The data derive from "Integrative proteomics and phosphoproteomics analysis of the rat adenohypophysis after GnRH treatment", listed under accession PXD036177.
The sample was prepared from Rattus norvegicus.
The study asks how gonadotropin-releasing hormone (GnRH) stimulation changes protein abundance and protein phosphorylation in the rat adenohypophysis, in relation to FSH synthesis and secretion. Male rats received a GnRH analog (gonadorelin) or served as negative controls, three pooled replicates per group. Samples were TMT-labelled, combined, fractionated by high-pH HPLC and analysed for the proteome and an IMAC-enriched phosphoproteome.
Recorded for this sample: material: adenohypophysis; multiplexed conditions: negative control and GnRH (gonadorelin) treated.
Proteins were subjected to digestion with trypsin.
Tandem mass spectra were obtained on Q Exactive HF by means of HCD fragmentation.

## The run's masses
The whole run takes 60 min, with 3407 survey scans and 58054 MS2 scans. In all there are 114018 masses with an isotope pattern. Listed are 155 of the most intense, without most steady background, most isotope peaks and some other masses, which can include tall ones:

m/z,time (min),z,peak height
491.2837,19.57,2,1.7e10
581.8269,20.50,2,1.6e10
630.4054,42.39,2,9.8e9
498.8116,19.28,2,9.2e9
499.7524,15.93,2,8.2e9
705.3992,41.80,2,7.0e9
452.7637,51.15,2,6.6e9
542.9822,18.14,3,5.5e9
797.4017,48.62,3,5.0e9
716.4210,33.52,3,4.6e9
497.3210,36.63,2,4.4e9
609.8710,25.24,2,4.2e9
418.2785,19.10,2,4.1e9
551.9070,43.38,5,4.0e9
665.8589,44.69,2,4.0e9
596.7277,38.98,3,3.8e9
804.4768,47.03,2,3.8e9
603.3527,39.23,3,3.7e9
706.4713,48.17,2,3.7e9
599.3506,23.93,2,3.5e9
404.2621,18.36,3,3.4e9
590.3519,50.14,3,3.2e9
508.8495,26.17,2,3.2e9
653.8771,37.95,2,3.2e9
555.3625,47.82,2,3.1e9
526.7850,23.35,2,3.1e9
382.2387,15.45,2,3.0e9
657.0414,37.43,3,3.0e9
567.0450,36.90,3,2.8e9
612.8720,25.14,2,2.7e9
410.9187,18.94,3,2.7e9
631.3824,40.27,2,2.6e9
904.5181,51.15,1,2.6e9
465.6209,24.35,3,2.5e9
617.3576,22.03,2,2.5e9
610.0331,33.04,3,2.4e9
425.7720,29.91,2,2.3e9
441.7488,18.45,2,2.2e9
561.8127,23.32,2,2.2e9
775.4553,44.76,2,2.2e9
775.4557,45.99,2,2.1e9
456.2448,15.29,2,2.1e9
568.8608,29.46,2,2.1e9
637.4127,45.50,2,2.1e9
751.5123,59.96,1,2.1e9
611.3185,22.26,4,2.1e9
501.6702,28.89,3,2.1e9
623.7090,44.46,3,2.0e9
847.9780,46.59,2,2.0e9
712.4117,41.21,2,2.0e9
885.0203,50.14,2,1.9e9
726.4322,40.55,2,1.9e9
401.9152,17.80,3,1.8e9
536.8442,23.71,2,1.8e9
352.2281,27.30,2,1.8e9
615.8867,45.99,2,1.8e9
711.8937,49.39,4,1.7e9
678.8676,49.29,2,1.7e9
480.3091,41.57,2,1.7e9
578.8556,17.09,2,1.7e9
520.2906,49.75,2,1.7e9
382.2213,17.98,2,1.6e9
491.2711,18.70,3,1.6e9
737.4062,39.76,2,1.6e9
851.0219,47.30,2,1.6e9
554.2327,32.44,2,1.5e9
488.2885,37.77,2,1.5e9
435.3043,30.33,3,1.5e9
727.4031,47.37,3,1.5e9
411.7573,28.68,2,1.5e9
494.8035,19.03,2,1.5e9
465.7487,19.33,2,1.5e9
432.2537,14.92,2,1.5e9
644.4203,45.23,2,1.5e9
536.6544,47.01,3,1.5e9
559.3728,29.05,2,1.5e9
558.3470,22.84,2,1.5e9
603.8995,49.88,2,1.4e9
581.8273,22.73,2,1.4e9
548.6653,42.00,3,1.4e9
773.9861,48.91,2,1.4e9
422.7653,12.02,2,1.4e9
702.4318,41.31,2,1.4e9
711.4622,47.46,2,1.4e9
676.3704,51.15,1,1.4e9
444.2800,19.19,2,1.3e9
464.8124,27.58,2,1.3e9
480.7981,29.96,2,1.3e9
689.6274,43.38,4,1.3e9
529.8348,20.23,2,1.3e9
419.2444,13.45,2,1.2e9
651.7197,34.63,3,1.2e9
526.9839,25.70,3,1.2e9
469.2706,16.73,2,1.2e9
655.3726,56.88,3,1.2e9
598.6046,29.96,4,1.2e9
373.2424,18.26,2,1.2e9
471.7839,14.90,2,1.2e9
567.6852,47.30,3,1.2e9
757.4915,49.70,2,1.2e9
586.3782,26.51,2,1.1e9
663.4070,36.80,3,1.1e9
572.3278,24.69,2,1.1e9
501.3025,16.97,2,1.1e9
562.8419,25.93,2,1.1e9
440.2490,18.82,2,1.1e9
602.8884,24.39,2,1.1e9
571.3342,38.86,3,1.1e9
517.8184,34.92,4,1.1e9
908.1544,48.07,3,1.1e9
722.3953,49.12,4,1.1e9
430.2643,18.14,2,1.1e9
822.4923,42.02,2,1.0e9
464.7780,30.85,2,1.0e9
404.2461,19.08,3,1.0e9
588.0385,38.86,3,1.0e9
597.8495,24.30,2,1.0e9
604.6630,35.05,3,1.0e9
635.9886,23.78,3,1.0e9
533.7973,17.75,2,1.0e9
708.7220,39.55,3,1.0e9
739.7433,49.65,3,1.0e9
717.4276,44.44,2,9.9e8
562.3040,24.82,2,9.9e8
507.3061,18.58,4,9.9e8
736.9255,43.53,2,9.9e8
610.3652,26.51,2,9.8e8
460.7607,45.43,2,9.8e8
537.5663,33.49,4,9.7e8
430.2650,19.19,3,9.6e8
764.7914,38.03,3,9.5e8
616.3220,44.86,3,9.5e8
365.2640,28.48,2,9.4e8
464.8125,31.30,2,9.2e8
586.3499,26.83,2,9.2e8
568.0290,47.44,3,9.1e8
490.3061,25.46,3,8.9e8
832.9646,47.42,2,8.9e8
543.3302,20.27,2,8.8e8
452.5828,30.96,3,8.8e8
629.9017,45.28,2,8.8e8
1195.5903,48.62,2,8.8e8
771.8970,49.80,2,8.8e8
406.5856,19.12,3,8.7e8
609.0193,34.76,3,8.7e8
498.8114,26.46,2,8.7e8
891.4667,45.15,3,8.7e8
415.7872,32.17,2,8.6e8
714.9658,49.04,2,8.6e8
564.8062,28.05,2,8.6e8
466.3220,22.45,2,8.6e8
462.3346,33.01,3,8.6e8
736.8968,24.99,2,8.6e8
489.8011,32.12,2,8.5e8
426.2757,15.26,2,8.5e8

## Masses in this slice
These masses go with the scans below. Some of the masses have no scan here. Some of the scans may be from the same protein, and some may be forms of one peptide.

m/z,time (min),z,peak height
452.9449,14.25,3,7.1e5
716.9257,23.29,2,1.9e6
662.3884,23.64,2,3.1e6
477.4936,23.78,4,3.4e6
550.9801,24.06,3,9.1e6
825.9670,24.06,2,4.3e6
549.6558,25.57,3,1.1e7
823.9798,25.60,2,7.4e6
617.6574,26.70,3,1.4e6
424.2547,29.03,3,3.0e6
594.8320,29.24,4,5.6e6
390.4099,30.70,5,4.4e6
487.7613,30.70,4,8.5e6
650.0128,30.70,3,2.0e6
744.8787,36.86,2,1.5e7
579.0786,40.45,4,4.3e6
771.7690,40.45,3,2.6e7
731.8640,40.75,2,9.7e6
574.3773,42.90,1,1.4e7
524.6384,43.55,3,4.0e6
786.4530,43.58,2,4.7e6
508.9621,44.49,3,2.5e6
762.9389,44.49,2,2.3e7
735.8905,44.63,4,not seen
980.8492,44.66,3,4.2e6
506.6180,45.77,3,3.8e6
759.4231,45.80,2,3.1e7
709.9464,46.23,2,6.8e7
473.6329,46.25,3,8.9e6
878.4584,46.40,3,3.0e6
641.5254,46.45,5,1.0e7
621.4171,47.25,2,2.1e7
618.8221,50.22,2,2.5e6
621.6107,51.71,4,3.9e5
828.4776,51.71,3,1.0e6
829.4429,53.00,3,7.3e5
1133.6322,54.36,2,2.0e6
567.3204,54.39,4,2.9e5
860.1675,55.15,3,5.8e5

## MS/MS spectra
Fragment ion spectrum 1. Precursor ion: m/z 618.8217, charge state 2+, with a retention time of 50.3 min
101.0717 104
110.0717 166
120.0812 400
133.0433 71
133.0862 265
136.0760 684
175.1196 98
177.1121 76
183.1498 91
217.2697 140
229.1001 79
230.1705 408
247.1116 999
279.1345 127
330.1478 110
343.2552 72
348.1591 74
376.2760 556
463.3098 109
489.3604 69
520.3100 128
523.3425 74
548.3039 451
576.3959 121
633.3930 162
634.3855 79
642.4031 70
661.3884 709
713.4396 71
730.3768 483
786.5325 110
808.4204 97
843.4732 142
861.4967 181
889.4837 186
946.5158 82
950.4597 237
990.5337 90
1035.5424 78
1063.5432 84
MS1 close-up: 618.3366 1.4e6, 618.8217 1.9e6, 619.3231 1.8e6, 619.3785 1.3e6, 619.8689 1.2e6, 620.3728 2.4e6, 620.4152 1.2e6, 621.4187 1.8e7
Assignments: y_2 247.11 | b_5 661.39 | b_4 548.30 | intact tag 230.17 | imm F 120.08 | b_7 889.48 | a_5 633.39 | a_4 520.31 | y_3-H2O 330.15 | b_8 990.53 | y_2-H2O 229.10 | y_3 348.16
Interpretation: [TMT6plex]-GGGFLPMTPM - confident
Protein: Inositol 1,4,5-trisphosphate-gated calcium channel ITPR1 (Itpr1, P29994)

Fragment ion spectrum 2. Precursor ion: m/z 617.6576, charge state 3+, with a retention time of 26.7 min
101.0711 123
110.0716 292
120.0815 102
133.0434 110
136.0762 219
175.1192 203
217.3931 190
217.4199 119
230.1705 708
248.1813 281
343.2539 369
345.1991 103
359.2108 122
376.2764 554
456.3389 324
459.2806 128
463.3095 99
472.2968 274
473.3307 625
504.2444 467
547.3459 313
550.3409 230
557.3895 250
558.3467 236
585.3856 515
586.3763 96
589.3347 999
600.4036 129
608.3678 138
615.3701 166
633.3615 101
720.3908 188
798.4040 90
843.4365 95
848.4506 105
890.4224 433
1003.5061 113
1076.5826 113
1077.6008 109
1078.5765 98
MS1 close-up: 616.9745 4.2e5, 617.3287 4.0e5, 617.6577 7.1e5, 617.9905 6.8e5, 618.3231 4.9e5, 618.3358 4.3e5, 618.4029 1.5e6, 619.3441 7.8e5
Assignments: intact tag 230.17 | y_2 473.33 | y_1 376.28 | b_7 890.42 | b_4 558.35 | y_4 720.39 | b_5 615.37 | b_3 459.28 | imm Q 101.07 | b_8 1003.51 | imm C(cam) 133.04 | y_5 848.45 | y_3 633.36
Interpretation: [TMT6plex]-GATVGC[Carbamidomethyl]DLQSC[Carbamidomethyl]PK[TMT6plex] - confident
Protein: a variant or close relative of Histone-lysine N-methyltransferase SETDB2 (Setdb2, M0R6H5)

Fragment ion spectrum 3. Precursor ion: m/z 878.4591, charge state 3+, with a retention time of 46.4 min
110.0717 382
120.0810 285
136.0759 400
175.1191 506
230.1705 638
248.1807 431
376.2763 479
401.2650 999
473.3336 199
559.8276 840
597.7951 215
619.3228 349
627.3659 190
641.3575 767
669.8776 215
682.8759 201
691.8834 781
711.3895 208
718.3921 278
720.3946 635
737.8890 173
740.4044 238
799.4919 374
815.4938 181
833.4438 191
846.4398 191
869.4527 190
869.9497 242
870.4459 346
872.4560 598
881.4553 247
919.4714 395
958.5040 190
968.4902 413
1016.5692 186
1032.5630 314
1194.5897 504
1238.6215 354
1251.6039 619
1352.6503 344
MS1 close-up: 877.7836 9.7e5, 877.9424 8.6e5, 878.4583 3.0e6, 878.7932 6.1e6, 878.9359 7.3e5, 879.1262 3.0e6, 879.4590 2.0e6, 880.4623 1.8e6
Assignments: b_3^2+ 401.27 | b_6^2+ 559.83 | b_8^2+ 691.88 | b_7^2+ 641.36 | intact tag 230.17 | b_9^2+ 720.39 | y_11 1251.60 | p-H2O^3+ 872.46 | y_1 175.12 | y_10 1194.59 | y_8 968.49 | imm Y 136.08 | y_5 619.32 | y_12 1352.65 | y_6 718.39 | y_7 881.46 | y_10^2+ 597.80 | b_9-H2O^2+ 711.39 | b_8-H2O^2+ 682.88 | b_11^2+ 833.44
Interpretation: [TMT6plex]-VK[TMT6plex]DSTEYTGPESYVAEMIR - confident
Protein: Inositol 1,4,5-trisphosphate-gated calcium channel ITPR1 (Itpr1, P29994)

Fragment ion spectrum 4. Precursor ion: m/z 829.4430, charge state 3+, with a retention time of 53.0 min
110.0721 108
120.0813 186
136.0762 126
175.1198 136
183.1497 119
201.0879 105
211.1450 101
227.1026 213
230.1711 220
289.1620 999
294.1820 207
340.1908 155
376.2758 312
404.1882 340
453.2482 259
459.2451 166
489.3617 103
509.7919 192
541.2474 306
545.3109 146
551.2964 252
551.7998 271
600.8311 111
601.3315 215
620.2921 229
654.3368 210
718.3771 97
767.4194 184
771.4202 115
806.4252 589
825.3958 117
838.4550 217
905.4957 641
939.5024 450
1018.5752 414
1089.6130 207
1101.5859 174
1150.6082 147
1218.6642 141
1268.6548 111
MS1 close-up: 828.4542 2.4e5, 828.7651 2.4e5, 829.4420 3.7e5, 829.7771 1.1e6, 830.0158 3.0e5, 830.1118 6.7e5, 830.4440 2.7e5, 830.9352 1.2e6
Assignments: y_2 289.16 | b_6 905.50 | b_5 806.43 | y_8 939.50 | b_7 1018.58 | y_3 404.19 | y_4 541.25 | intact tag 230.17 | y_7 838.46 | y_5 654.34 | b_8 1089.61 | y_6 767.42 | b_9 1218.66 | y_1 175.12 | imm Y 136.08 | y_11 1268.65 | imm H 110.07 | internal AE 201.09
Interpretation: [TMT6plex]-QIGYDVLAEDTITALLHN[Deamidated]NR - probable
Protein: Inositol 1,4,5-trisphosphate-gated calcium channel ITPR1 (Itpr1, P29994)

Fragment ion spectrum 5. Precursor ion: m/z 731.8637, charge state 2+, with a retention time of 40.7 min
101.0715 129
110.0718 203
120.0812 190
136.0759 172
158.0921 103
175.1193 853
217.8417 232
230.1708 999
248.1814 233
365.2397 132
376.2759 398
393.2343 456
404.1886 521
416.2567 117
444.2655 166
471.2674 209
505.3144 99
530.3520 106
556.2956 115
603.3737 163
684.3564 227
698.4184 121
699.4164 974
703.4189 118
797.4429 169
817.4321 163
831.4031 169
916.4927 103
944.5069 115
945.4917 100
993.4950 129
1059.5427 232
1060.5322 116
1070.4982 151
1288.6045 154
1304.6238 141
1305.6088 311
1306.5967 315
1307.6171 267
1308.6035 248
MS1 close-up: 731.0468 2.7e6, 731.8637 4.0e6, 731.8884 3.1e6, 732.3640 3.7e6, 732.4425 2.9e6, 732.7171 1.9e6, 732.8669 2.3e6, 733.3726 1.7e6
Assignments: intact tag 230.17 | y_1 175.12 | y_3 404.19 | b_1 393.23 | b_6 1059.54 | b_3 684.36 | imm F 120.08 | imm Y 136.08 | b_4 797.44 | b_8 1288.60 | y_8 1070.50 | a_1 365.24 | imm Q 101.07 | b_5 944.51 | b_2 556.30 | y_1-NH3 158.09
Interpretation: [TMT6plex]-YYQLFDNDR - confident
Protein: Nuclear transport factor 2 (Nutf2, P61972)

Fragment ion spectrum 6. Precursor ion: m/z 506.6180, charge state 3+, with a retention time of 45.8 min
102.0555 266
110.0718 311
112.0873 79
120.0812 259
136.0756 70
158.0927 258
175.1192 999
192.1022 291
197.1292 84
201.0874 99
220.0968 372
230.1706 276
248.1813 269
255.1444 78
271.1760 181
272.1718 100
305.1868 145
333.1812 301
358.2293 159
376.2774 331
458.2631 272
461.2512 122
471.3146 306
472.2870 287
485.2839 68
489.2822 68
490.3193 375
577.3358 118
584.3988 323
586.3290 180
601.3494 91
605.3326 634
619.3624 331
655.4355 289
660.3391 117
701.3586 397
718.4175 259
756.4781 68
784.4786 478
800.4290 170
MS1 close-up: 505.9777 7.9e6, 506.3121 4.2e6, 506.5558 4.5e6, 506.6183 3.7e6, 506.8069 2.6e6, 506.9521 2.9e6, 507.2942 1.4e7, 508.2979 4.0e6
Assignments: y_1 175.12 | b_3 605.33 | y_6 701.36 | intact tag 230.17 | b_2 458.26 | b_4 718.42 | imm F 120.08 | y_1-NH3 158.09 | y_5 586.33 | y_7 800.43 | a_3 577.34 | y_2 272.17 | imm R-NH3 112.09 | y_2-NH3 255.14 | y_4 485.28
Interpretation: [TMT6plex]-PMFIVN[Deamidated]TNVPR - confident
Protein: Macrophage migration inhibitory factor (Mif, P30904)

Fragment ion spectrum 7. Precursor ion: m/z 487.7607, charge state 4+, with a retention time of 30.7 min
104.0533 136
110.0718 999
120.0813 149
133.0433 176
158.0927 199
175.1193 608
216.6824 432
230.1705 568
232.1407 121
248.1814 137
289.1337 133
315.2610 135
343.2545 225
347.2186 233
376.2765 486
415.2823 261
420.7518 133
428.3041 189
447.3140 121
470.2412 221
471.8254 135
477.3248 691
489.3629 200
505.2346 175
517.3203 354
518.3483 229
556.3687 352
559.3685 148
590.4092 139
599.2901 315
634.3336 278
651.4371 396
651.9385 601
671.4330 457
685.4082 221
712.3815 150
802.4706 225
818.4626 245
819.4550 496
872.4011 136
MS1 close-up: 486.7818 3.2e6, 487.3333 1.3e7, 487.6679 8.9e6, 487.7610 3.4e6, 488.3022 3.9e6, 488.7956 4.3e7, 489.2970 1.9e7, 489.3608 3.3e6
Assignments: imm H 110.07 | y_1 175.12 | intact tag 230.17 | b_3 556.37 | y_5 599.29 | b_4^2+ 347.22 | y_4 470.24 | y_1-NH3 158.09 | b_2 428.30 | imm C(cam) 133.04 | y_8^2+ 505.23 | y_6 712.38 | imm F 120.08 | y_7 872.40 | b_5^2+ 420.75 | y_2 232.14
Interpretation: [TMT6plex]-VVQHFVHC[Carbamidomethyl]IETHGR - confident
Protein: Inositol 1,4,5-trisphosphate-gated calcium channel ITPR1 (Itpr1, P29994) (or a close relative)

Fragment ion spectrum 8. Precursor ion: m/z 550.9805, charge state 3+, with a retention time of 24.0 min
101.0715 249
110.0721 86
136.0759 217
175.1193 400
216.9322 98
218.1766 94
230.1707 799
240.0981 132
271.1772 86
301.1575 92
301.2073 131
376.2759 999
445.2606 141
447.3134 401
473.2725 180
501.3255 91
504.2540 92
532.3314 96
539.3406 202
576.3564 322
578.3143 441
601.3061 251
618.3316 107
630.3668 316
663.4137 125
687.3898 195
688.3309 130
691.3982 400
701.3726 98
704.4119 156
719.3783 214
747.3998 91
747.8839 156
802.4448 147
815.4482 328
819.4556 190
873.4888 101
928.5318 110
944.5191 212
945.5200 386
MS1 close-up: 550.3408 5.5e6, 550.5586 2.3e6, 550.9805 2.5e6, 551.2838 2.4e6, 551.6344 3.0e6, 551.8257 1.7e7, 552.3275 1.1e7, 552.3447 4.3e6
Assignments: y_1 376.28 | intact tag 230.17 | b_3 578.31 | y_2 447.31 | b_4 691.40 | y_5-NH3 815.45 | y_3 576.36 | imm Q 101.07 | imm Y 136.08 | y_4-NH3 687.39 | b_5 819.46 | y_4 704.41
Interpretation: [TMT6plex]-YQGLQQQEAK[TMT6plex] - confident
Protein: Early endosome antigen 1 (Eea1, A0A8I6AIN6)

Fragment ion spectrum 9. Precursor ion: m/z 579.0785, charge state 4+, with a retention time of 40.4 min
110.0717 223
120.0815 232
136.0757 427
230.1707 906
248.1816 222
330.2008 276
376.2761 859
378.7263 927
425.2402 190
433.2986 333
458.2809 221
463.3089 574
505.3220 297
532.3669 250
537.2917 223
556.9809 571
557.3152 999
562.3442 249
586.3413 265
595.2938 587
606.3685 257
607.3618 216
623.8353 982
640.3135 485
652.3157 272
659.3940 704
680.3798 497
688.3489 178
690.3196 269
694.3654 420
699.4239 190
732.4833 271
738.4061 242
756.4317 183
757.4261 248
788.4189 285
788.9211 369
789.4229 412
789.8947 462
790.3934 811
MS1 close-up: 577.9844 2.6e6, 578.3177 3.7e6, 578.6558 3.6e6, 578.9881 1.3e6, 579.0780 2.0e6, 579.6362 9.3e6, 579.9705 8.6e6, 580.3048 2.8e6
Assignments: b_8-H2O^2+ 557.32 | b_9^2+ 623.84 | y_5^2+ 378.73 | intact tag 230.17 | y_1 376.28 | y_4 659.39 | b_10^2+ 680.38 | imm Y 136.08 | y_2 505.32 | y_4^2+ 330.20 | y_3 562.34
Interpretation: [TMT6plex]-RDPGVITYDLPTPPGEK[TMT6plex] - probable
Protein: Valine--tRNA ligase (Vars1, Q04462)

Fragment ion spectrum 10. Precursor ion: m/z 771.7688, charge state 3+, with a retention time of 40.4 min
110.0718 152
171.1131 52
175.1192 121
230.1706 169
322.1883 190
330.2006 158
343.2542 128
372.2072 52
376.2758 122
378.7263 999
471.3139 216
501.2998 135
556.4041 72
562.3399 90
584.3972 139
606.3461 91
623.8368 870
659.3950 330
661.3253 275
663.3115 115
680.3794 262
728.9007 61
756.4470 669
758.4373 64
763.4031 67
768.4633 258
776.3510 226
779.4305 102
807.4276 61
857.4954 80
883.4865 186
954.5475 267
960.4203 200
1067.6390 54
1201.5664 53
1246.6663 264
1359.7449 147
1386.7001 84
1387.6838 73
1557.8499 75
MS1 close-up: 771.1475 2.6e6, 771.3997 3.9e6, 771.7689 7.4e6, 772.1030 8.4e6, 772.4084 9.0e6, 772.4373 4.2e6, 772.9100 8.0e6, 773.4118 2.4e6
Same neutral mass as scan 9, in a different charge state and at about the same time. The peaks in common include scan 9's b_9^2+, b_10^2+, y_1, y_3, y_4, y_4^2+ and y_5^2+.
Assignments: y_5^2+ 378.73 | b_9^2+ 623.84 | y_5 756.45 | y_4 659.40 | y_7 954.55 | b_9 1246.67 | b_10^2+ 680.38 | intact tag 230.17 | y_4^2+ 330.20 | b_10 1359.74 | b_2 501.30 | y_1 376.28 | b_12^2+ 779.43 | y_3 562.34 | y_6 857.50 | b_12 1557.85 | b_11^2+ 728.90 | y_8 1067.64
Interpretation: [TMT6plex]-RDPGVITYDLPTPPGEK[TMT6plex] - confident
Protein: Valine--tRNA ligase (Vars1, Q04462)

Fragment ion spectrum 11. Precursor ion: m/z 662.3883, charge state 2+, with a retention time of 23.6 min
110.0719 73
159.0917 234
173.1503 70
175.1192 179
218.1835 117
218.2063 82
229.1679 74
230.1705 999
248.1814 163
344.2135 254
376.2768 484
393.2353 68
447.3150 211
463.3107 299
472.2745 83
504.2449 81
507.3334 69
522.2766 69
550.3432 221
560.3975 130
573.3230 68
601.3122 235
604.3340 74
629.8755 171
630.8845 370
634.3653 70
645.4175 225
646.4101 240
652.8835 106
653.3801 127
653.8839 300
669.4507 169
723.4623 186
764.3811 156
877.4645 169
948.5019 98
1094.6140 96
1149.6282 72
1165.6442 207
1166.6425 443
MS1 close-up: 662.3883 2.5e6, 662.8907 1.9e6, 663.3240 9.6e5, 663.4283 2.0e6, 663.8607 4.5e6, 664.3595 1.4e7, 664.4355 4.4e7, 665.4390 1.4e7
Assignments: intact tag 230.17 | y_1 376.28 | p-NH3^2+ 653.88 | b_1 344.21 | b_3 601.31 | y_2 447.32 | y_4 723.46 | b_5 877.46 | b_4 764.38 | y_3 560.40 | p-H2O^2+ 653.38 | b_6 948.50 | b_2 472.27 | a_3 573.32
Interpretation: [TMT6plex]-NQEYIAK[TMT6plex] - confident
Protein: Inositol 1,4,5-trisphosphate-gated calcium channel ITPR1 (Itpr1, P29994) (or a close relative)

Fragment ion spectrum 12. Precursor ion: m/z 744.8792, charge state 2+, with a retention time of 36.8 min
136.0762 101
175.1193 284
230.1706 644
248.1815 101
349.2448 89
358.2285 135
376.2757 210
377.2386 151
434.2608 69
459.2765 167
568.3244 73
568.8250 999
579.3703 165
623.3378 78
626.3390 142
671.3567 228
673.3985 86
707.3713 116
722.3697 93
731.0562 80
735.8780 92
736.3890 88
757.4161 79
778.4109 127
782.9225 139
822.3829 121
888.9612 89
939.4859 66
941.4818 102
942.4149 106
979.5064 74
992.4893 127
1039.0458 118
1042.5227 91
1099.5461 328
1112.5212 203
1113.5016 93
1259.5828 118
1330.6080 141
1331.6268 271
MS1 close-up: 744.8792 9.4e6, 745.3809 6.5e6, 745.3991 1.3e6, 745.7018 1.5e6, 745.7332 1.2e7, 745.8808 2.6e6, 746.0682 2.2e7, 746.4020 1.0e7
Assignments: intact tag 230.17 | y_1 175.12 | y_10 1112.52 | b_1 377.24 | b_5 778.41 | b_4 707.37 | y_8 942.41 | b_6 941.48 | imm Y 136.08 | p-H2O^2+ 735.88 | b_7 1042.52 | a_1 349.24 | b_2 434.26
Interpretation: [TMT6plex]-FGLC[Carbamidomethyl]AYTSQGR - confident
Protein: Valine--tRNA ligase (Vars1, Q04462)

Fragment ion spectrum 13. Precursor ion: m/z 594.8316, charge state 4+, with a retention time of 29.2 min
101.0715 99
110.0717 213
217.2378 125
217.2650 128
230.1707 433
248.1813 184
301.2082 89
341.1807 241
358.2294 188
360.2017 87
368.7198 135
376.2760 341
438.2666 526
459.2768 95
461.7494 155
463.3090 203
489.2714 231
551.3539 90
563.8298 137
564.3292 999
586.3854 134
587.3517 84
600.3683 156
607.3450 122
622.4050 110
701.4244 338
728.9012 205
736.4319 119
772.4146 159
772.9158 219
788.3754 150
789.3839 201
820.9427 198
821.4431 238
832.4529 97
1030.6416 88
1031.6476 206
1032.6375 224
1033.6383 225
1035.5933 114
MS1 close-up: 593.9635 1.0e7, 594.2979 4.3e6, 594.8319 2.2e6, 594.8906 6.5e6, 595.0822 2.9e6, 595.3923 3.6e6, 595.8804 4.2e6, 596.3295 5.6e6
Assignments: intact tag 230.17 | y_1 376.28 | b_4^2+ 341.18 | imm H 110.07 | y_2 463.31 | y_3 600.37 | b_6^2+ 461.75 | y_9^2+ 607.35 | b_7 1035.59 | imm Q 101.07 | a_2 459.28
Interpretation: [TMT6plex]-EQHGLQLQGEVSQLHSK[TMT6plex] - probable
Protein: Early endosome antigen 1 (Eea1, A0A8I6AIN6)

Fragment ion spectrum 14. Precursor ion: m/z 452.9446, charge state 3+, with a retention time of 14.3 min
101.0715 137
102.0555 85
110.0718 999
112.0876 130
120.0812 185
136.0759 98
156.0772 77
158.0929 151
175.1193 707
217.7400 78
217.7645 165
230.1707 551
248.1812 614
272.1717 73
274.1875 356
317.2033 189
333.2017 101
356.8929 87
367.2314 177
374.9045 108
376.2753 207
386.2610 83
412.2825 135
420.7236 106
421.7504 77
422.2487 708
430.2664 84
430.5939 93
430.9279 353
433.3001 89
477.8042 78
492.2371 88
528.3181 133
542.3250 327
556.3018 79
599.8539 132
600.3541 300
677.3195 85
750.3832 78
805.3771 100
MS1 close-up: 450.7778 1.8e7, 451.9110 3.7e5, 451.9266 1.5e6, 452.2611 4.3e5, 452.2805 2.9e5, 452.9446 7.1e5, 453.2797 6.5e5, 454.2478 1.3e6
Assignments: imm H 110.07 | y_1 175.12 | intact tag 230.17 | y_2 274.19 | b_5^2+ 542.33 | y_1-NH3 158.09 | b_3^2+ 412.28 | imm R-NH3 112.09 | imm E 102.06 | b_4^2+ 477.80
Interpretation: [TMT6plex]-K[TMT6plex]HVMEVR - probable
Protein: Serine/threonine-protein kinase TAO1 (Taok1, O88664)

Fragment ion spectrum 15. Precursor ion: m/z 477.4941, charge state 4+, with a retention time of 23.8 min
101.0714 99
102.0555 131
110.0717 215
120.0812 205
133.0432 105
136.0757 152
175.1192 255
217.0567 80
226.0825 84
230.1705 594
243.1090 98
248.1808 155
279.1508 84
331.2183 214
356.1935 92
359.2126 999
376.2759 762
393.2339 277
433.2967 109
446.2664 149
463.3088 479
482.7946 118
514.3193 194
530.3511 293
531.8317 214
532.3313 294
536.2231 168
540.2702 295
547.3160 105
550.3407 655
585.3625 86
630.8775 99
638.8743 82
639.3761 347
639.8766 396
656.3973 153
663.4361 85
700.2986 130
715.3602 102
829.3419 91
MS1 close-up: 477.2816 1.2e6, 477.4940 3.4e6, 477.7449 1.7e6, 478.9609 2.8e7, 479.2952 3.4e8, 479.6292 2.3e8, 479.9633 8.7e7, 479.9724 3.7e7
Assignments: -
Interpretation: not identified

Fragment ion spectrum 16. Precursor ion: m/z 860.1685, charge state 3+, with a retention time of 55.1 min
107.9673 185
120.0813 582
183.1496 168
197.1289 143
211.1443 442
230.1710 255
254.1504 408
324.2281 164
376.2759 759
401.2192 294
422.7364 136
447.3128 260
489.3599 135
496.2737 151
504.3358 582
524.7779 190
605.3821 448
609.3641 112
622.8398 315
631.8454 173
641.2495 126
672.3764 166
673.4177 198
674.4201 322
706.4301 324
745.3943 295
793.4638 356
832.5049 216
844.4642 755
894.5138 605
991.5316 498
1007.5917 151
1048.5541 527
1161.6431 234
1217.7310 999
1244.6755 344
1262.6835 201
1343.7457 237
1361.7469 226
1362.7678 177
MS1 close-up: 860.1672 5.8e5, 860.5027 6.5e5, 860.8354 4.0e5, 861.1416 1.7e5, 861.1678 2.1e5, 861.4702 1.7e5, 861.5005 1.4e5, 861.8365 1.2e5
Assignments: y_10 1217.73 | y_1 376.28 | b_6 844.46 | y_7 894.51 | imm F 120.08 | y_3 504.34 | b_8 1048.55 | b_7 991.53 | y_4 605.38 | internal PL 211.14 | y_6 793.46 | b_10-H2O 1244.68 | y_5 706.43 | b_5 745.39 | y_2 447.31 | intact tag 230.17 | b_11-H2O 1343.75 | b_9 1161.64 | b_11 1361.75 | b_10 1262.68 | internal PL-CO 183.15 | internal PLI 324.23 | y_8 1007.59 | internal VP 197.13 | y_10^2+ 609.36
Interpretation: [TMT6plex]-LTGEDVFGITVPLITSTTGAK[TMT6plex] - confident
Protein: Tyrosine--tRNA ligase, mitochondrial (Yars2, Q5I0L3)

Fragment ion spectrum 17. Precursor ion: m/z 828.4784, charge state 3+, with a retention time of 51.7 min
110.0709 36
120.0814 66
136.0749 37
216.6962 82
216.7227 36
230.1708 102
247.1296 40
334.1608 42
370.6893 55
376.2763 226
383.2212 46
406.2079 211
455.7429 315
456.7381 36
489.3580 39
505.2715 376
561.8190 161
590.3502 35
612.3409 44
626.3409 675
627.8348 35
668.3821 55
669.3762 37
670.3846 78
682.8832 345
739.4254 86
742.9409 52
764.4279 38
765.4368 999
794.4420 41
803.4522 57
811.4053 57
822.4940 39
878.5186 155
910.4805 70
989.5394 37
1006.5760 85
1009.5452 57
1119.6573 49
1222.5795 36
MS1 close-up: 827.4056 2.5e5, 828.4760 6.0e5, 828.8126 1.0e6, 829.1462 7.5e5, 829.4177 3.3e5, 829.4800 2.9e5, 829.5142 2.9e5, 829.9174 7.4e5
Assignments: y_4 765.44 | b_10^2+ 626.34 | b_8^2+ 505.27 | b_11^2+ 682.88 | b_7^2+ 455.74 | y_1 376.28 | b_6^2+ 406.21 | b_9^2+ 561.82 | y_5 878.52 | intact tag 230.17 | b_12^2+ 739.43 | y_6 1006.58 | b_7 910.48 | b_13^2+ 803.45 | b_6 811.41 | b_8 1009.55 | y_3 668.38 | b_5^2+ 370.69 | y_7 1119.66 | y_4^2+ 383.22 | b_13-H2O^2+ 794.44 | imm Y 136.07 | imm H 110.07
Interpretation: [TMT6plex]-NMGAHAVVLELLQIPYEK[TMT6plex] - confident
Protein: Inositol 1,4,5-trisphosphate-gated calcium channel ITPR1 (Itpr1, P29994)

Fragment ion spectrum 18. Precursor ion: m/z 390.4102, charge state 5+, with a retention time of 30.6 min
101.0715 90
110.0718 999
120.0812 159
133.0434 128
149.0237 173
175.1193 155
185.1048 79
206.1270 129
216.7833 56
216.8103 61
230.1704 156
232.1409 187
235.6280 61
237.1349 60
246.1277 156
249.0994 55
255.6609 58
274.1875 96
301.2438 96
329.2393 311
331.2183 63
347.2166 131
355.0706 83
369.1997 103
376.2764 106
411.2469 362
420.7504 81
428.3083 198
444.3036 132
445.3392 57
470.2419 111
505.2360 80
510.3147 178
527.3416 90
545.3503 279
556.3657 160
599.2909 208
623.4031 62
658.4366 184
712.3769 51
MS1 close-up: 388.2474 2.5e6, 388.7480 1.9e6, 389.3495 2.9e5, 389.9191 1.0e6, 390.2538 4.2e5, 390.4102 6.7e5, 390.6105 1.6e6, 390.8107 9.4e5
The same neutral mass as scan 7, at another charge and at about the same time. The peaks in common include that scan's b_3, b_4^2+, b_5^2+, y_1, y_2, y_5, y_6 and y_8^2+.
Assignments: imm H 110.07 | b_1 329.24 | y_5 599.29 | b_2 428.31 | y_2 232.14 | b_3 556.37 | imm F 120.08 | intact tag 230.17 | y_1 175.12 | b_4^2+ 347.22 | imm C(cam) 133.04 | y_3 369.20 | a_1 301.24 | imm Q 101.07 | b_5^2+ 420.75 | y_8^2+ 505.24 | y_3^2+ 185.10 | y_4^2+ 235.63 | internal VH 237.13 | y_6 712.38
Interpretation: [TMT6plex]-VVQHFVHC[Carbamidomethyl]IETHGR - confident
Protein: Inositol 1,4,5-trisphosphate-gated calcium channel ITPR1 (Itpr1, P29994) (or a close relative)

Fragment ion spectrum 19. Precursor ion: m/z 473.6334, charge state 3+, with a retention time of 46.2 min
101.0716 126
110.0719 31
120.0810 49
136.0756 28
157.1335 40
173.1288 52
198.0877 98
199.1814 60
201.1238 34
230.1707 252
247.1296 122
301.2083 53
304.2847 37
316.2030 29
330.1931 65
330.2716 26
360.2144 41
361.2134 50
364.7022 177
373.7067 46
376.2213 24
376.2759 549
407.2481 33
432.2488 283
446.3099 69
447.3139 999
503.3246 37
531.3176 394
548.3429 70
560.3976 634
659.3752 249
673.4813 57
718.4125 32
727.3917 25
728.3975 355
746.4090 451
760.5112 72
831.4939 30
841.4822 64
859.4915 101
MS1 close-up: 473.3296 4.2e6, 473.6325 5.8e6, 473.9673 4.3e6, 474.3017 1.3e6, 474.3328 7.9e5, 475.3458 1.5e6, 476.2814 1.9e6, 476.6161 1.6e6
Assignments: y_2 447.31 | y_3 560.40 | y_1 376.28 | b_5 746.41 | b_3 531.32 | b_5-H2O 728.40 | b_2 432.25 | intact tag 230.17 | b_4 659.38 | imm Q 101.07 | b_6 859.49 | y_5 760.51 | b_6-H2O 841.48 | y_4 673.48 | b_1 301.21 | internal SL-CO 173.13 | a_3 503.32 | internal SL 201.12 | a_5 718.41 | a_6 831.49
Interpretation: [TMT6plex]-AMVQSLLAK[TMT6plex] - confident
Protein: ADP-ribosylhydrolase ARH3 (Adprs, F7FP45)

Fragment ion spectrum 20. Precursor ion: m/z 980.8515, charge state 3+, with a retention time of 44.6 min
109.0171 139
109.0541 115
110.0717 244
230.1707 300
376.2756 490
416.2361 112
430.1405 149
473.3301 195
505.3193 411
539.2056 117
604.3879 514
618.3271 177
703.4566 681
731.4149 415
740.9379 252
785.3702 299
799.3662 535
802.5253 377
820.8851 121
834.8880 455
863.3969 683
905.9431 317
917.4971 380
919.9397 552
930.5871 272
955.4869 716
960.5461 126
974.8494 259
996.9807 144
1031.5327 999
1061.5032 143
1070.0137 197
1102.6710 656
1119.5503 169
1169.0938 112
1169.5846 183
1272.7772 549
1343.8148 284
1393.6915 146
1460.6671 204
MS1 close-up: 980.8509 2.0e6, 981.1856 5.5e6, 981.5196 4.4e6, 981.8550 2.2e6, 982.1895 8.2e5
Assignments: b_7 1031.53 | b_14^2+ 863.40 | y_4 703.46 | y_8 1102.67 | b_15^2+ 919.94 | y_10 1272.78 | b_12^2+ 799.37 | y_3 604.39 | y_1 376.28 | b_13^2+ 834.89 | b_5 731.41 | y_2 505.32 | b_6 917.50 | y_5 802.53 | intact tag 230.17 | y_11 1343.81 | y_6 930.59 | p-H2O^3+ 974.85 | y_12^2+ 740.94 | imm H 110.07 | b_11 1460.67 | b_18^2+ 1070.01 | b_4 618.33 | b_19^2+ 1119.55 | internal PGC[Carbamidomethyl]D 430.14 | b_17-H2O^2+ 996.98 | b_18-NH3^2+ 1061.50 | b_20^2+ 1169.09 | b_2 416.24
Interpretation: [TMT6plex]-GETTLWNPGC[Carbamidomethyl]DHAGIATQVVVEK[TMT6plex] - confident
Protein: Valine--tRNA ligase (Vars1, Q04462)

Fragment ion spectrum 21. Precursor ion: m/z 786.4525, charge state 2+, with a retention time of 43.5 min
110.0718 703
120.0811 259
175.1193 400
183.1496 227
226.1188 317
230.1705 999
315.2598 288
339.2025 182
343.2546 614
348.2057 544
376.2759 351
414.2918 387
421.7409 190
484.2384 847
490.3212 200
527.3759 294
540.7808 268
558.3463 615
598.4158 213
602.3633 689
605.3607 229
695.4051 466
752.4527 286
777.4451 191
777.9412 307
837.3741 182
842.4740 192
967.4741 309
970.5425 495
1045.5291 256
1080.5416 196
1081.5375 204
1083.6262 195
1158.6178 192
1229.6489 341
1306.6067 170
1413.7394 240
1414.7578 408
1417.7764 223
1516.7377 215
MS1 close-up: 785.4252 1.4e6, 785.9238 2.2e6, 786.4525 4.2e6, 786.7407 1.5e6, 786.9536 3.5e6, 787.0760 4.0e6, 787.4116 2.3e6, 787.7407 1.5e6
Assignments: intact tag 230.17 | y_5 602.36 | b_1 343.25 | b_7 970.54 | y_1 175.12 | b_2 414.29 | y_11 1229.65 | p-NH3^2+ 777.94 | b_3 527.38 | a_1 315.26 | y_9 1045.53 | b_4 598.42 | b_8 1083.63 | y_10 1158.62 | p-H2O^2+ 777.45
Interpretation: [TMT6plex]-LALAQEDLISNR - confident
Protein: Early endosome antigen 1 (Eea1, A0A8I6AIN6)

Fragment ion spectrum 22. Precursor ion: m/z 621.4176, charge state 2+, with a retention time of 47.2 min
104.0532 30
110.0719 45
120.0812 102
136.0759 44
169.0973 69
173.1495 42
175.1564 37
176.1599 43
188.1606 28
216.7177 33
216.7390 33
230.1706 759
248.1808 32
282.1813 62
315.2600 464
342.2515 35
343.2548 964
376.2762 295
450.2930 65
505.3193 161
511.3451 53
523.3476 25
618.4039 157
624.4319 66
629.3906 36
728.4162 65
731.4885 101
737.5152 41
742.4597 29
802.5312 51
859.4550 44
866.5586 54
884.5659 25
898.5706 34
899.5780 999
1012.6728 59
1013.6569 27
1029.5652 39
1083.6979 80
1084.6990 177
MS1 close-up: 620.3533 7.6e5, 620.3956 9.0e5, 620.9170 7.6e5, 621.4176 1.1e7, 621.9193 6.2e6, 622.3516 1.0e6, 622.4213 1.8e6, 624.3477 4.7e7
Assignments: y_6 899.58 | b_1 343.25 | intact tag 230.17 | a_1 315.26 | y_1 376.28 | y_2 505.32 | y_3 618.40 | y_4 731.49 | internal PA 169.10 | b_4 624.43 | y_6^2+ 450.29 | internal PAL 282.18 | b_6 866.56 | b_3 511.35 | y_5 802.53 | b_5 737.52
Interpretation: [TMT6plex]-LPALLEK[TMT6plex] - possible / [TMT6plex]-IPAIIEK[TMT6plex] - possible
Mass alone cannot separate the I and L versions.
Protein: Inositol 1,4,5-trisphosphate-gated calcium channel ITPR1 (Itpr1, P29994) (or a close relative)

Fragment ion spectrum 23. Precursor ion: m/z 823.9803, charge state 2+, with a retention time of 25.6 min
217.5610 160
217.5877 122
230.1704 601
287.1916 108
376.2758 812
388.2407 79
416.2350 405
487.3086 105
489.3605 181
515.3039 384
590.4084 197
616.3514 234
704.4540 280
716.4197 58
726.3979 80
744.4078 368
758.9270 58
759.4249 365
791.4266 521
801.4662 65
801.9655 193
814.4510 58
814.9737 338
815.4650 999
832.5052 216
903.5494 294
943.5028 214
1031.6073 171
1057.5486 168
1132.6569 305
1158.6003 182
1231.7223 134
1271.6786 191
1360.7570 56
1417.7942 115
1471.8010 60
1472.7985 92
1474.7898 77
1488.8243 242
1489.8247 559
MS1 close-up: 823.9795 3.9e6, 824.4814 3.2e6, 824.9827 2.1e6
Assignments: p-NH3^2+ 815.47 | y_1 376.28 | intact tag 230.17 | b_2 416.24 | b_3 515.30 | b_5 744.41 | p-H2O^2+ 814.97 | y_8 1132.66 | y_6 903.55 | y_4 704.45 | b_4 616.35 | y_5 832.51 | b_7 943.50 | y_3 590.41 | b_10 1271.68 | b_9 1158.60 | y_2 489.36 | y_7 1031.61 | b_8 1057.55 | y_9 1231.72 | b_1 287.19 | a_3 487.31 | b_5-H2O 726.40 | a_2 388.24 | a_5 716.42 | y_10 1360.76
Interpretation: [TMT6plex]-GEVTQAQNTLK[TMT6plex] - confident
Protein: Early endosome antigen 1 (Eea1, A0A8I6AIN6)

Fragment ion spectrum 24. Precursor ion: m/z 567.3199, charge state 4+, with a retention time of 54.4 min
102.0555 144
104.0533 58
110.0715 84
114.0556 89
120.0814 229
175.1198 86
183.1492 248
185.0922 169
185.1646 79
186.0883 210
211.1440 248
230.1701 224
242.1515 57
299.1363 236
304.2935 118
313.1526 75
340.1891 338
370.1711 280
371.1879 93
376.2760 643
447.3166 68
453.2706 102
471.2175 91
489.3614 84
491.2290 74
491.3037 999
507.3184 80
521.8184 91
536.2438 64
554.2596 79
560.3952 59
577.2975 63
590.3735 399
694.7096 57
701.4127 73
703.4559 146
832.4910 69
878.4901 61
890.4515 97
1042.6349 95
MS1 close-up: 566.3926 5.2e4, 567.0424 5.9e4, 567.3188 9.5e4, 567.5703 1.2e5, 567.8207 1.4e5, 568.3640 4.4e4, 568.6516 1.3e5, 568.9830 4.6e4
Assignments: y_2 491.30 | y_1 376.28 | y_3 590.37 | internal PLE 340.19 | b_4 370.17 | internal LP 211.14 | internal LP-CO 183.15 | b_3 299.14 | intact tag 230.17 | internal AN 186.09 | b_2 185.09 | y_4 703.46 | imm E 102.06 | internal LPLE 453.27 | y_7 1042.63 | y_7^2+ 521.82 | b_5 471.22 | b_1 114.06 | b_6-H2O 554.26 | internal TNP 313.15 | y_5 832.49 | internal QL 242.15
Interpretation: [Acetyl]-AANATTNPSQLLPLELVDK[TMT6plex] - confident
Protein: LSM5 homolog, U6 small nuclear RNA associated (S. cerevisiae) (Predicted), isoform CRA_b (Lsm5_predicted, A6K114)

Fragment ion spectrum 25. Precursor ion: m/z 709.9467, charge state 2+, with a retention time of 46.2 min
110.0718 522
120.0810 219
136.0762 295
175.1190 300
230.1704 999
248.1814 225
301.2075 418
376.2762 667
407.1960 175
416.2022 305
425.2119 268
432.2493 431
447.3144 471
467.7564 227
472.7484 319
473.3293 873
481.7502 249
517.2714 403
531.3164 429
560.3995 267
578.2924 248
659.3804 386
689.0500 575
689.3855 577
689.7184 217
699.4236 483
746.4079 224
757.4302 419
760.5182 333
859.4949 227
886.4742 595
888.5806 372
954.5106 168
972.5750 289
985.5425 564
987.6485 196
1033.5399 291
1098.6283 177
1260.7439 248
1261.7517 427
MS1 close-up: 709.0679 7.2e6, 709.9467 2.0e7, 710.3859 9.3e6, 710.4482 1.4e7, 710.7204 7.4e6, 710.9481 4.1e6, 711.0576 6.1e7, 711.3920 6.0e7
The same neutral mass as scan 19, in a different charge state and at about the same time. The peaks in common include that scan's b_3, b_4, b_5, b_6, y_1, y_2, y_3 and y_5.
Assignments: intact tag 230.17 | y_1 376.28 | y_2 447.31 | b_2 432.25 | b_3 531.32 | b_1 301.21 | b_4 659.38 | y_6 888.58 | y_5 760.52 | b_7 972.58 | y_3 560.40 | b_6 859.49 | b_5 746.41 | y_7 987.65
Interpretation: [TMT6plex]-AMVQSLLAK[TMT6plex] - confident
Protein: ADP-ribosylhydrolase ARH3 (Adprs, F7FP45)

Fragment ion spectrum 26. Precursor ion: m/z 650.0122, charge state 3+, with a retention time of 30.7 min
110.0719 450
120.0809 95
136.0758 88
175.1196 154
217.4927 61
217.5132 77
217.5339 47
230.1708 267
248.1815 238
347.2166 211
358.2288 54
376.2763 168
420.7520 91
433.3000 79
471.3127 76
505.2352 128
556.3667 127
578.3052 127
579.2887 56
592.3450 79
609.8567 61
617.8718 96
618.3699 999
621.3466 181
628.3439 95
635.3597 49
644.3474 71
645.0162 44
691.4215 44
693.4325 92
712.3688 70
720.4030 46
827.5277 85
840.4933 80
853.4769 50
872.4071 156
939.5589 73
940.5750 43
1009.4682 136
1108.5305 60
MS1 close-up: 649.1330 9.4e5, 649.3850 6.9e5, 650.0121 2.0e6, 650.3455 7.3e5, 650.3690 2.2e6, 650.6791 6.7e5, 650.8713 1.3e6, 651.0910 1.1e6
Same neutral mass as scan 18, in a different charge state and at about the same time. Shared peaks include that scan's b_3, b_4^2+, b_5^2+, y_1, y_6 and y_8^2+.
Assignments: imm H 110.07 | intact tag 230.17 | b_4^2+ 347.22 | y_7 872.41 | y_1 175.12 | y_8 1009.47 | y_8^2+ 505.24 | b_3 556.37 | imm F 120.08 | b_4 693.43 | b_5^2+ 420.75 | b_5 840.49 | b_6 939.56 | y_6 712.37 | y_9 1108.53
Interpretation: [TMT6plex]-VVQHFVHC[Carbamidomethyl]IETHGR - confident
Protein: Inositol 1,4,5-trisphosphate-gated calcium channel ITPR1 (Itpr1, P29994) (or a close relative)

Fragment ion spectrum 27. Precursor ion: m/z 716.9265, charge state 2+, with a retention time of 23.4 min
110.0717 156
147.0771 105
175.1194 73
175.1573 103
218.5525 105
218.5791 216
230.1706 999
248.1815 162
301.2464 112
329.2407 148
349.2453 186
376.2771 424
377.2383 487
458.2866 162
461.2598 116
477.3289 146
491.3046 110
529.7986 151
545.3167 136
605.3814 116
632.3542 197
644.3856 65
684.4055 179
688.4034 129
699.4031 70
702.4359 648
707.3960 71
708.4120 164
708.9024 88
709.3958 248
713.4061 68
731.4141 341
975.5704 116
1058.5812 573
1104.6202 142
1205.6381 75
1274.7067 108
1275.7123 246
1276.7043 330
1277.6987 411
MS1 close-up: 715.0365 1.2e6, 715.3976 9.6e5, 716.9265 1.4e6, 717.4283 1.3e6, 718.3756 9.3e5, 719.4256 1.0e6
Assignments: intact tag 230.17 | y_4 702.44 | y_1 376.28 | b_5 731.41 | b_4 632.35 | p-NH3^2+ 708.41 | b_2 458.29 | b_1 329.24 | y_2 477.33 | y_8 1104.62 | b_3 545.32 | y_3 605.38 | y_7 975.57 | a_1 301.25 | b_5-H2O 713.41
Interpretation: [TMT6plex]-VESSVPQTK[TMT6plex] - confident
Protein: Myeloid differentiation primary response protein MyD88 (Myd88, Q6Y1S1)

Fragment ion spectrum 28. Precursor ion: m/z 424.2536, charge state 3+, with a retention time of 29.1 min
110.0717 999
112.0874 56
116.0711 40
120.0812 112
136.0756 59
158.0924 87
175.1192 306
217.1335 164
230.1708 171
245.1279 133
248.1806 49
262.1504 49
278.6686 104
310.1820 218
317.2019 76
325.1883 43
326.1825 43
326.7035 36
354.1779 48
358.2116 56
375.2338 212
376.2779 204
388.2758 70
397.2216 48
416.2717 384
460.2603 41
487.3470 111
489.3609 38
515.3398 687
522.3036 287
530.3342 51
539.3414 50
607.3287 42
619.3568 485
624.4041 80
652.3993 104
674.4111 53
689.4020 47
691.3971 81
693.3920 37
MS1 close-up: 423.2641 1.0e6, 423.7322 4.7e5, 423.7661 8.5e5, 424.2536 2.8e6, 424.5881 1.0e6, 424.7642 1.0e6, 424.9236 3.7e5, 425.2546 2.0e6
Assignments: imm H 110.07 | b_3 515.34 | y_5 619.36 | b_2 416.27 | y_1 175.12 | y_4 522.30 | y_5^2+ 310.18 | y_3 375.23 | intact tag 230.17 | y_2-NH3 245.13 | imm F 120.08 | a_3 487.35 | b_4 652.40 | y_1-NH3 158.09 | a_4 624.40 | b_1 317.20 | a_2 388.28 | y_3-NH3 358.21 | imm R-NH3 112.09 | y_2 262.15 | b_4^2+ 326.70
Interpretation: [TMT6plex]-SVVHPFLSR - confident
Protein: Valine--tRNA ligase (Vars1, Q04462)

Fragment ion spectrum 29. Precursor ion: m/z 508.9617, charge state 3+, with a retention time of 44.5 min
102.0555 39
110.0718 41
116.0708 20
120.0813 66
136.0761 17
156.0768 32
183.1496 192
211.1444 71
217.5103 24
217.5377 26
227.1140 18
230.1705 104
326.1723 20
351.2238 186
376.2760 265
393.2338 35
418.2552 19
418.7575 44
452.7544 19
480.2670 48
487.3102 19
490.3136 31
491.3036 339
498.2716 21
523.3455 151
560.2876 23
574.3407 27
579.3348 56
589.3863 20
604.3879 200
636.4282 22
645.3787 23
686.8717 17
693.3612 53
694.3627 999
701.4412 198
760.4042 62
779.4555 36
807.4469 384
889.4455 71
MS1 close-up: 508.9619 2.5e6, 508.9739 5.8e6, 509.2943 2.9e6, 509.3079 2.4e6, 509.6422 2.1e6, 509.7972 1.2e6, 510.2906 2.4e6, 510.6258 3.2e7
Assignments: y_1 376.28 | y_2 523.35 | intact tag 230.17 | b_7 889.45 | imm F 120.08 | b_6 760.40 | imm E 102.06 | b_4 574.34 | b_5 645.38 | y_3 636.43 | b_3 487.31
Interpretation: [TMT6plex]-SLGSADELFK[TMT6plex] - confident
Protein: Early endosome antigen 1 (Eea1, A0A8I6AIN6)

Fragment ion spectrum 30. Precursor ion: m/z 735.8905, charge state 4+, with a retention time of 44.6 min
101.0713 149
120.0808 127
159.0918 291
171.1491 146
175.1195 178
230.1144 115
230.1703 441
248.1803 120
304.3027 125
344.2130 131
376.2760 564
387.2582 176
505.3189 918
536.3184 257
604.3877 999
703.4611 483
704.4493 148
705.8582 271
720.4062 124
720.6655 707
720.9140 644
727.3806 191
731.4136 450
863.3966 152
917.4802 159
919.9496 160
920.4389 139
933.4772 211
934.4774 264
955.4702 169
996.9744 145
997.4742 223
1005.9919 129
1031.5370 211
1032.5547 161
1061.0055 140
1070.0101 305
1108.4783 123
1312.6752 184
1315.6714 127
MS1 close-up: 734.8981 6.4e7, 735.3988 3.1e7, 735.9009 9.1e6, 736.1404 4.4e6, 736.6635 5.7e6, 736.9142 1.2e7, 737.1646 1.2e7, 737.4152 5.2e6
Same neutral mass as scan 20, in a different charge state and at about the same time. Recurring here: scan 20's b_5, b_7, b_14^2+, b_18^2+, y_1, y_2, y_3 and y_4.
Assignments: y_3 604.39 | y_2 505.32 | y_1 376.28 | y_4 703.46 | b_5 731.41 | intact tag 230.17 | b_18^2+ 1070.01 | imm W 159.09 | b_17-NH3^2+ 997.47 | b_7 1031.54 | b_14^2+ 863.40 | imm Q 101.07 | b_17-H2O^2+ 996.97 | b_18-H2O^2+ 1061.01 | internal TQ 230.11
Interpretation: [TMT6plex]-GETTLWNPGC[Carbamidomethyl]DHAGIATQVVVEK[TMT6plex] - confident
Protein: Valine--tRNA ligase (Vars1, Q04462)

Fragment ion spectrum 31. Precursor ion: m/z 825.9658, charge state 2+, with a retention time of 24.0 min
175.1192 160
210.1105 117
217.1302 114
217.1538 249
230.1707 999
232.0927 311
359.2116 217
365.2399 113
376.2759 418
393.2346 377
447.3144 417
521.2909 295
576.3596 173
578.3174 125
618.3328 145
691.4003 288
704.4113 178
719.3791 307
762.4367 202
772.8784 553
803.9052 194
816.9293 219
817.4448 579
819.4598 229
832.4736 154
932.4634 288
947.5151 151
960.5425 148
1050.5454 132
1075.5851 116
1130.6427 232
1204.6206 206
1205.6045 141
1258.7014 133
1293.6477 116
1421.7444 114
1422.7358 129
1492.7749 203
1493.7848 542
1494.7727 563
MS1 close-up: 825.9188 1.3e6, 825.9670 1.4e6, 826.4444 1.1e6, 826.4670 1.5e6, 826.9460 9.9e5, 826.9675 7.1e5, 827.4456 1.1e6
Same neutral mass as scan 8, in a different charge state and at about the same time. Recurring here: that scan's b_3, b_4, b_5, y_1, y_2, y_3 and y_4.
Assignments: intact tag 230.17 | p-NH3^2+ 817.44 | y_1 376.28 | y_2 447.31 | b_1 393.23 | b_2 521.29 | b_4 691.40 | y_8 1130.64 | b_5 819.46 | b_8 1204.62 | y_4 704.41 | y_3 576.36 | y_5 832.47 | b_6 947.52 | y_6 960.54 | y_9 1258.70 | b_3 578.32 | b_7 1075.59 | a_1 365.24
Interpretation: [TMT6plex]-YQGLQQQEAK[TMT6plex] - confident
Protein: Early endosome antigen 1 (Eea1, A0A8I6AIN6)

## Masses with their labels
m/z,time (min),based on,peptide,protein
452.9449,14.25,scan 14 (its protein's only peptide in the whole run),[TMT6plex]-K[TMT6plex]HVMEVR,Taok1 (rests on one peptide)
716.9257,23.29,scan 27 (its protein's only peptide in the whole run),[TMT6plex]-VESSVPQTK[TMT6plex],Myd88 (rests on one peptide)
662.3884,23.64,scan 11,[TMT6plex]-NQEYIAK[TMT6plex],Itpr1 (or a close relative)
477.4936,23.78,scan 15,not assigned,-
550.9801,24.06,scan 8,[TMT6plex]-YQGLQQQEAK[TMT6plex],Eea1
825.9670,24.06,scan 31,[TMT6plex]-YQGLQQQEAK[TMT6plex],Eea1
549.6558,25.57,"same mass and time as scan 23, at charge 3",[TMT6plex]-GEVTQAQNTLK[TMT6plex],Eea1
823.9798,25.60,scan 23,[TMT6plex]-GEVTQAQNTLK[TMT6plex],Eea1
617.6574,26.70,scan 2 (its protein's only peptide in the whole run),[TMT6plex]-GATVGC[Carbamidomethyl]DLQSC[Carbamidomethyl]PK[TMT6plex],a variant or close relative of Setdb2 (rests on one peptide)
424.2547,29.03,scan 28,[TMT6plex]-SVVHPFLSR,Vars1
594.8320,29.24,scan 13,[TMT6plex]-EQHGLQLQGEVSQLHSK[TMT6plex],Eea1
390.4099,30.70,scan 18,[TMT6plex]-VVQHFVHC[Carbamidomethyl]IETHGR,Itpr1 (or a close relative)
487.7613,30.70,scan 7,[TMT6plex]-VVQHFVHC[Carbamidomethyl]IETHGR,Itpr1 (or a close relative)
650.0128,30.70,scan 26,[TMT6plex]-VVQHFVHC[Carbamidomethyl]IETHGR,Itpr1 (or a close relative)
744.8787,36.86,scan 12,[TMT6plex]-FGLC[Carbamidomethyl]AYTSQGR,Vars1
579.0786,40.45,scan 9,[TMT6plex]-RDPGVITYDLPTPPGEK[TMT6plex],Vars1
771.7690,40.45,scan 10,[TMT6plex]-RDPGVITYDLPTPPGEK[TMT6plex],Vars1
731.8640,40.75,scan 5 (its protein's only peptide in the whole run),[TMT6plex]-YYQLFDNDR,Nutf2 (rests on one peptide)
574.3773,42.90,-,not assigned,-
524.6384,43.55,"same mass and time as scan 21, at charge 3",[TMT6plex]-LALAQEDLISNR,Eea1
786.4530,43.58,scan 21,[TMT6plex]-LALAQEDLISNR,Eea1
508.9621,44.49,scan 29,[TMT6plex]-SLGSADELFK[TMT6plex],Eea1
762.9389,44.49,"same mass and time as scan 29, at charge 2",[TMT6plex]-SLGSADELFK[TMT6plex],Eea1
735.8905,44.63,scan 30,[TMT6plex]-GETTLWNPGC[Carbamidomethyl]DHAGIATQVVVEK[TMT6plex],Vars1
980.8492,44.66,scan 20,[TMT6plex]-GETTLWNPGC[Carbamidomethyl]DHAGIATQVVVEK[TMT6plex],Vars1
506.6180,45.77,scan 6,[TMT6plex]-PMFIVN[Deamidated]TNVPR,Mif
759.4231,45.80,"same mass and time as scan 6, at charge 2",[TMT6plex]-PMFIVN[Deamidated]TNVPR,Mif
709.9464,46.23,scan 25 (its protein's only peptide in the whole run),[TMT6plex]-AMVQSLLAK[TMT6plex],Adprs (rests on one peptide)
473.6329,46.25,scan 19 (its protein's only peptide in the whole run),[TMT6plex]-AMVQSLLAK[TMT6plex],Adprs (rests on one peptide)
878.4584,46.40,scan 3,[TMT6plex]-VK[TMT6plex]DSTEYTGPESYVAEMIR,Itpr1
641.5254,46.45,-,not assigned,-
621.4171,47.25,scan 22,[TMT6plex]-LPALLEK[TMT6plex] (I or L uncertain),Itpr1 (or a close relative)
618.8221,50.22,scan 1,[TMT6plex]-GGGFLPMTPM,Itpr1
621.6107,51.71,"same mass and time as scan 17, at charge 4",[TMT6plex]-NMGAHAVVLELLQIPYEK[TMT6plex],Itpr1
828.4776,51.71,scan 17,[TMT6plex]-NMGAHAVVLELLQIPYEK[TMT6plex],Itpr1
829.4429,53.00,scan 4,[TMT6plex]-QIGYDVLAEDTITALLHN[Deamidated]NR,Itpr1
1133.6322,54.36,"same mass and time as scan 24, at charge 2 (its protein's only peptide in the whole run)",[Acetyl]-AANATTNPSQLLPLELVDK[TMT6plex],"LSM5 homolog, U6 small nuclear RNA associated (S. cerevisiae) (Predicted), isoform CRA_b (A6K114) (rests on one peptide)"
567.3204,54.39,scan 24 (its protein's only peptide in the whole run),[Acetyl]-AANATTNPSQLLPLELVDK[TMT6plex],"LSM5 homolog, U6 small nuclear RNA associated (S. cerevisiae) (Predicted), isoform CRA_b (A6K114) (rests on one peptide)"
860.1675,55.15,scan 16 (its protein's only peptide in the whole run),[TMT6plex]-LTGEDVFGITVPLITSTTGAK[TMT6plex],Yars2 (rests on one peptide)

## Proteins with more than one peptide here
- Scans 1, 3, 4, 7, 11, 17, 18, 22 and 26: 7 peptides of Inositol 1,4,5-trisphosphate-gated calcium channel ITPR1 (Itpr1, P29994). These scans cover residues 138-144, 570-576, 584-603, 938-947, 1207-1224, 1291-1304 and 2650-2668 of its 2750 residues. 3 of the peptides could also come from a close relative.
- Scans 8, 13, 21, 23, 29 and 31: 5 peptides of Early endosome antigen 1 (Eea1, A0A8I6AIN6). These scans cover residues 196-205, 263-272, 553-569, 1085-1095 and 1203-1214 of its 1558 residues.
- Scans 9, 10, 12, 20, 28 and 30: 4 peptides of Valine--tRNA ligase (Vars1, Q04462). These scans cover residues 273-289, 372-394, 563-571 and 924-934 of its 1264 residues.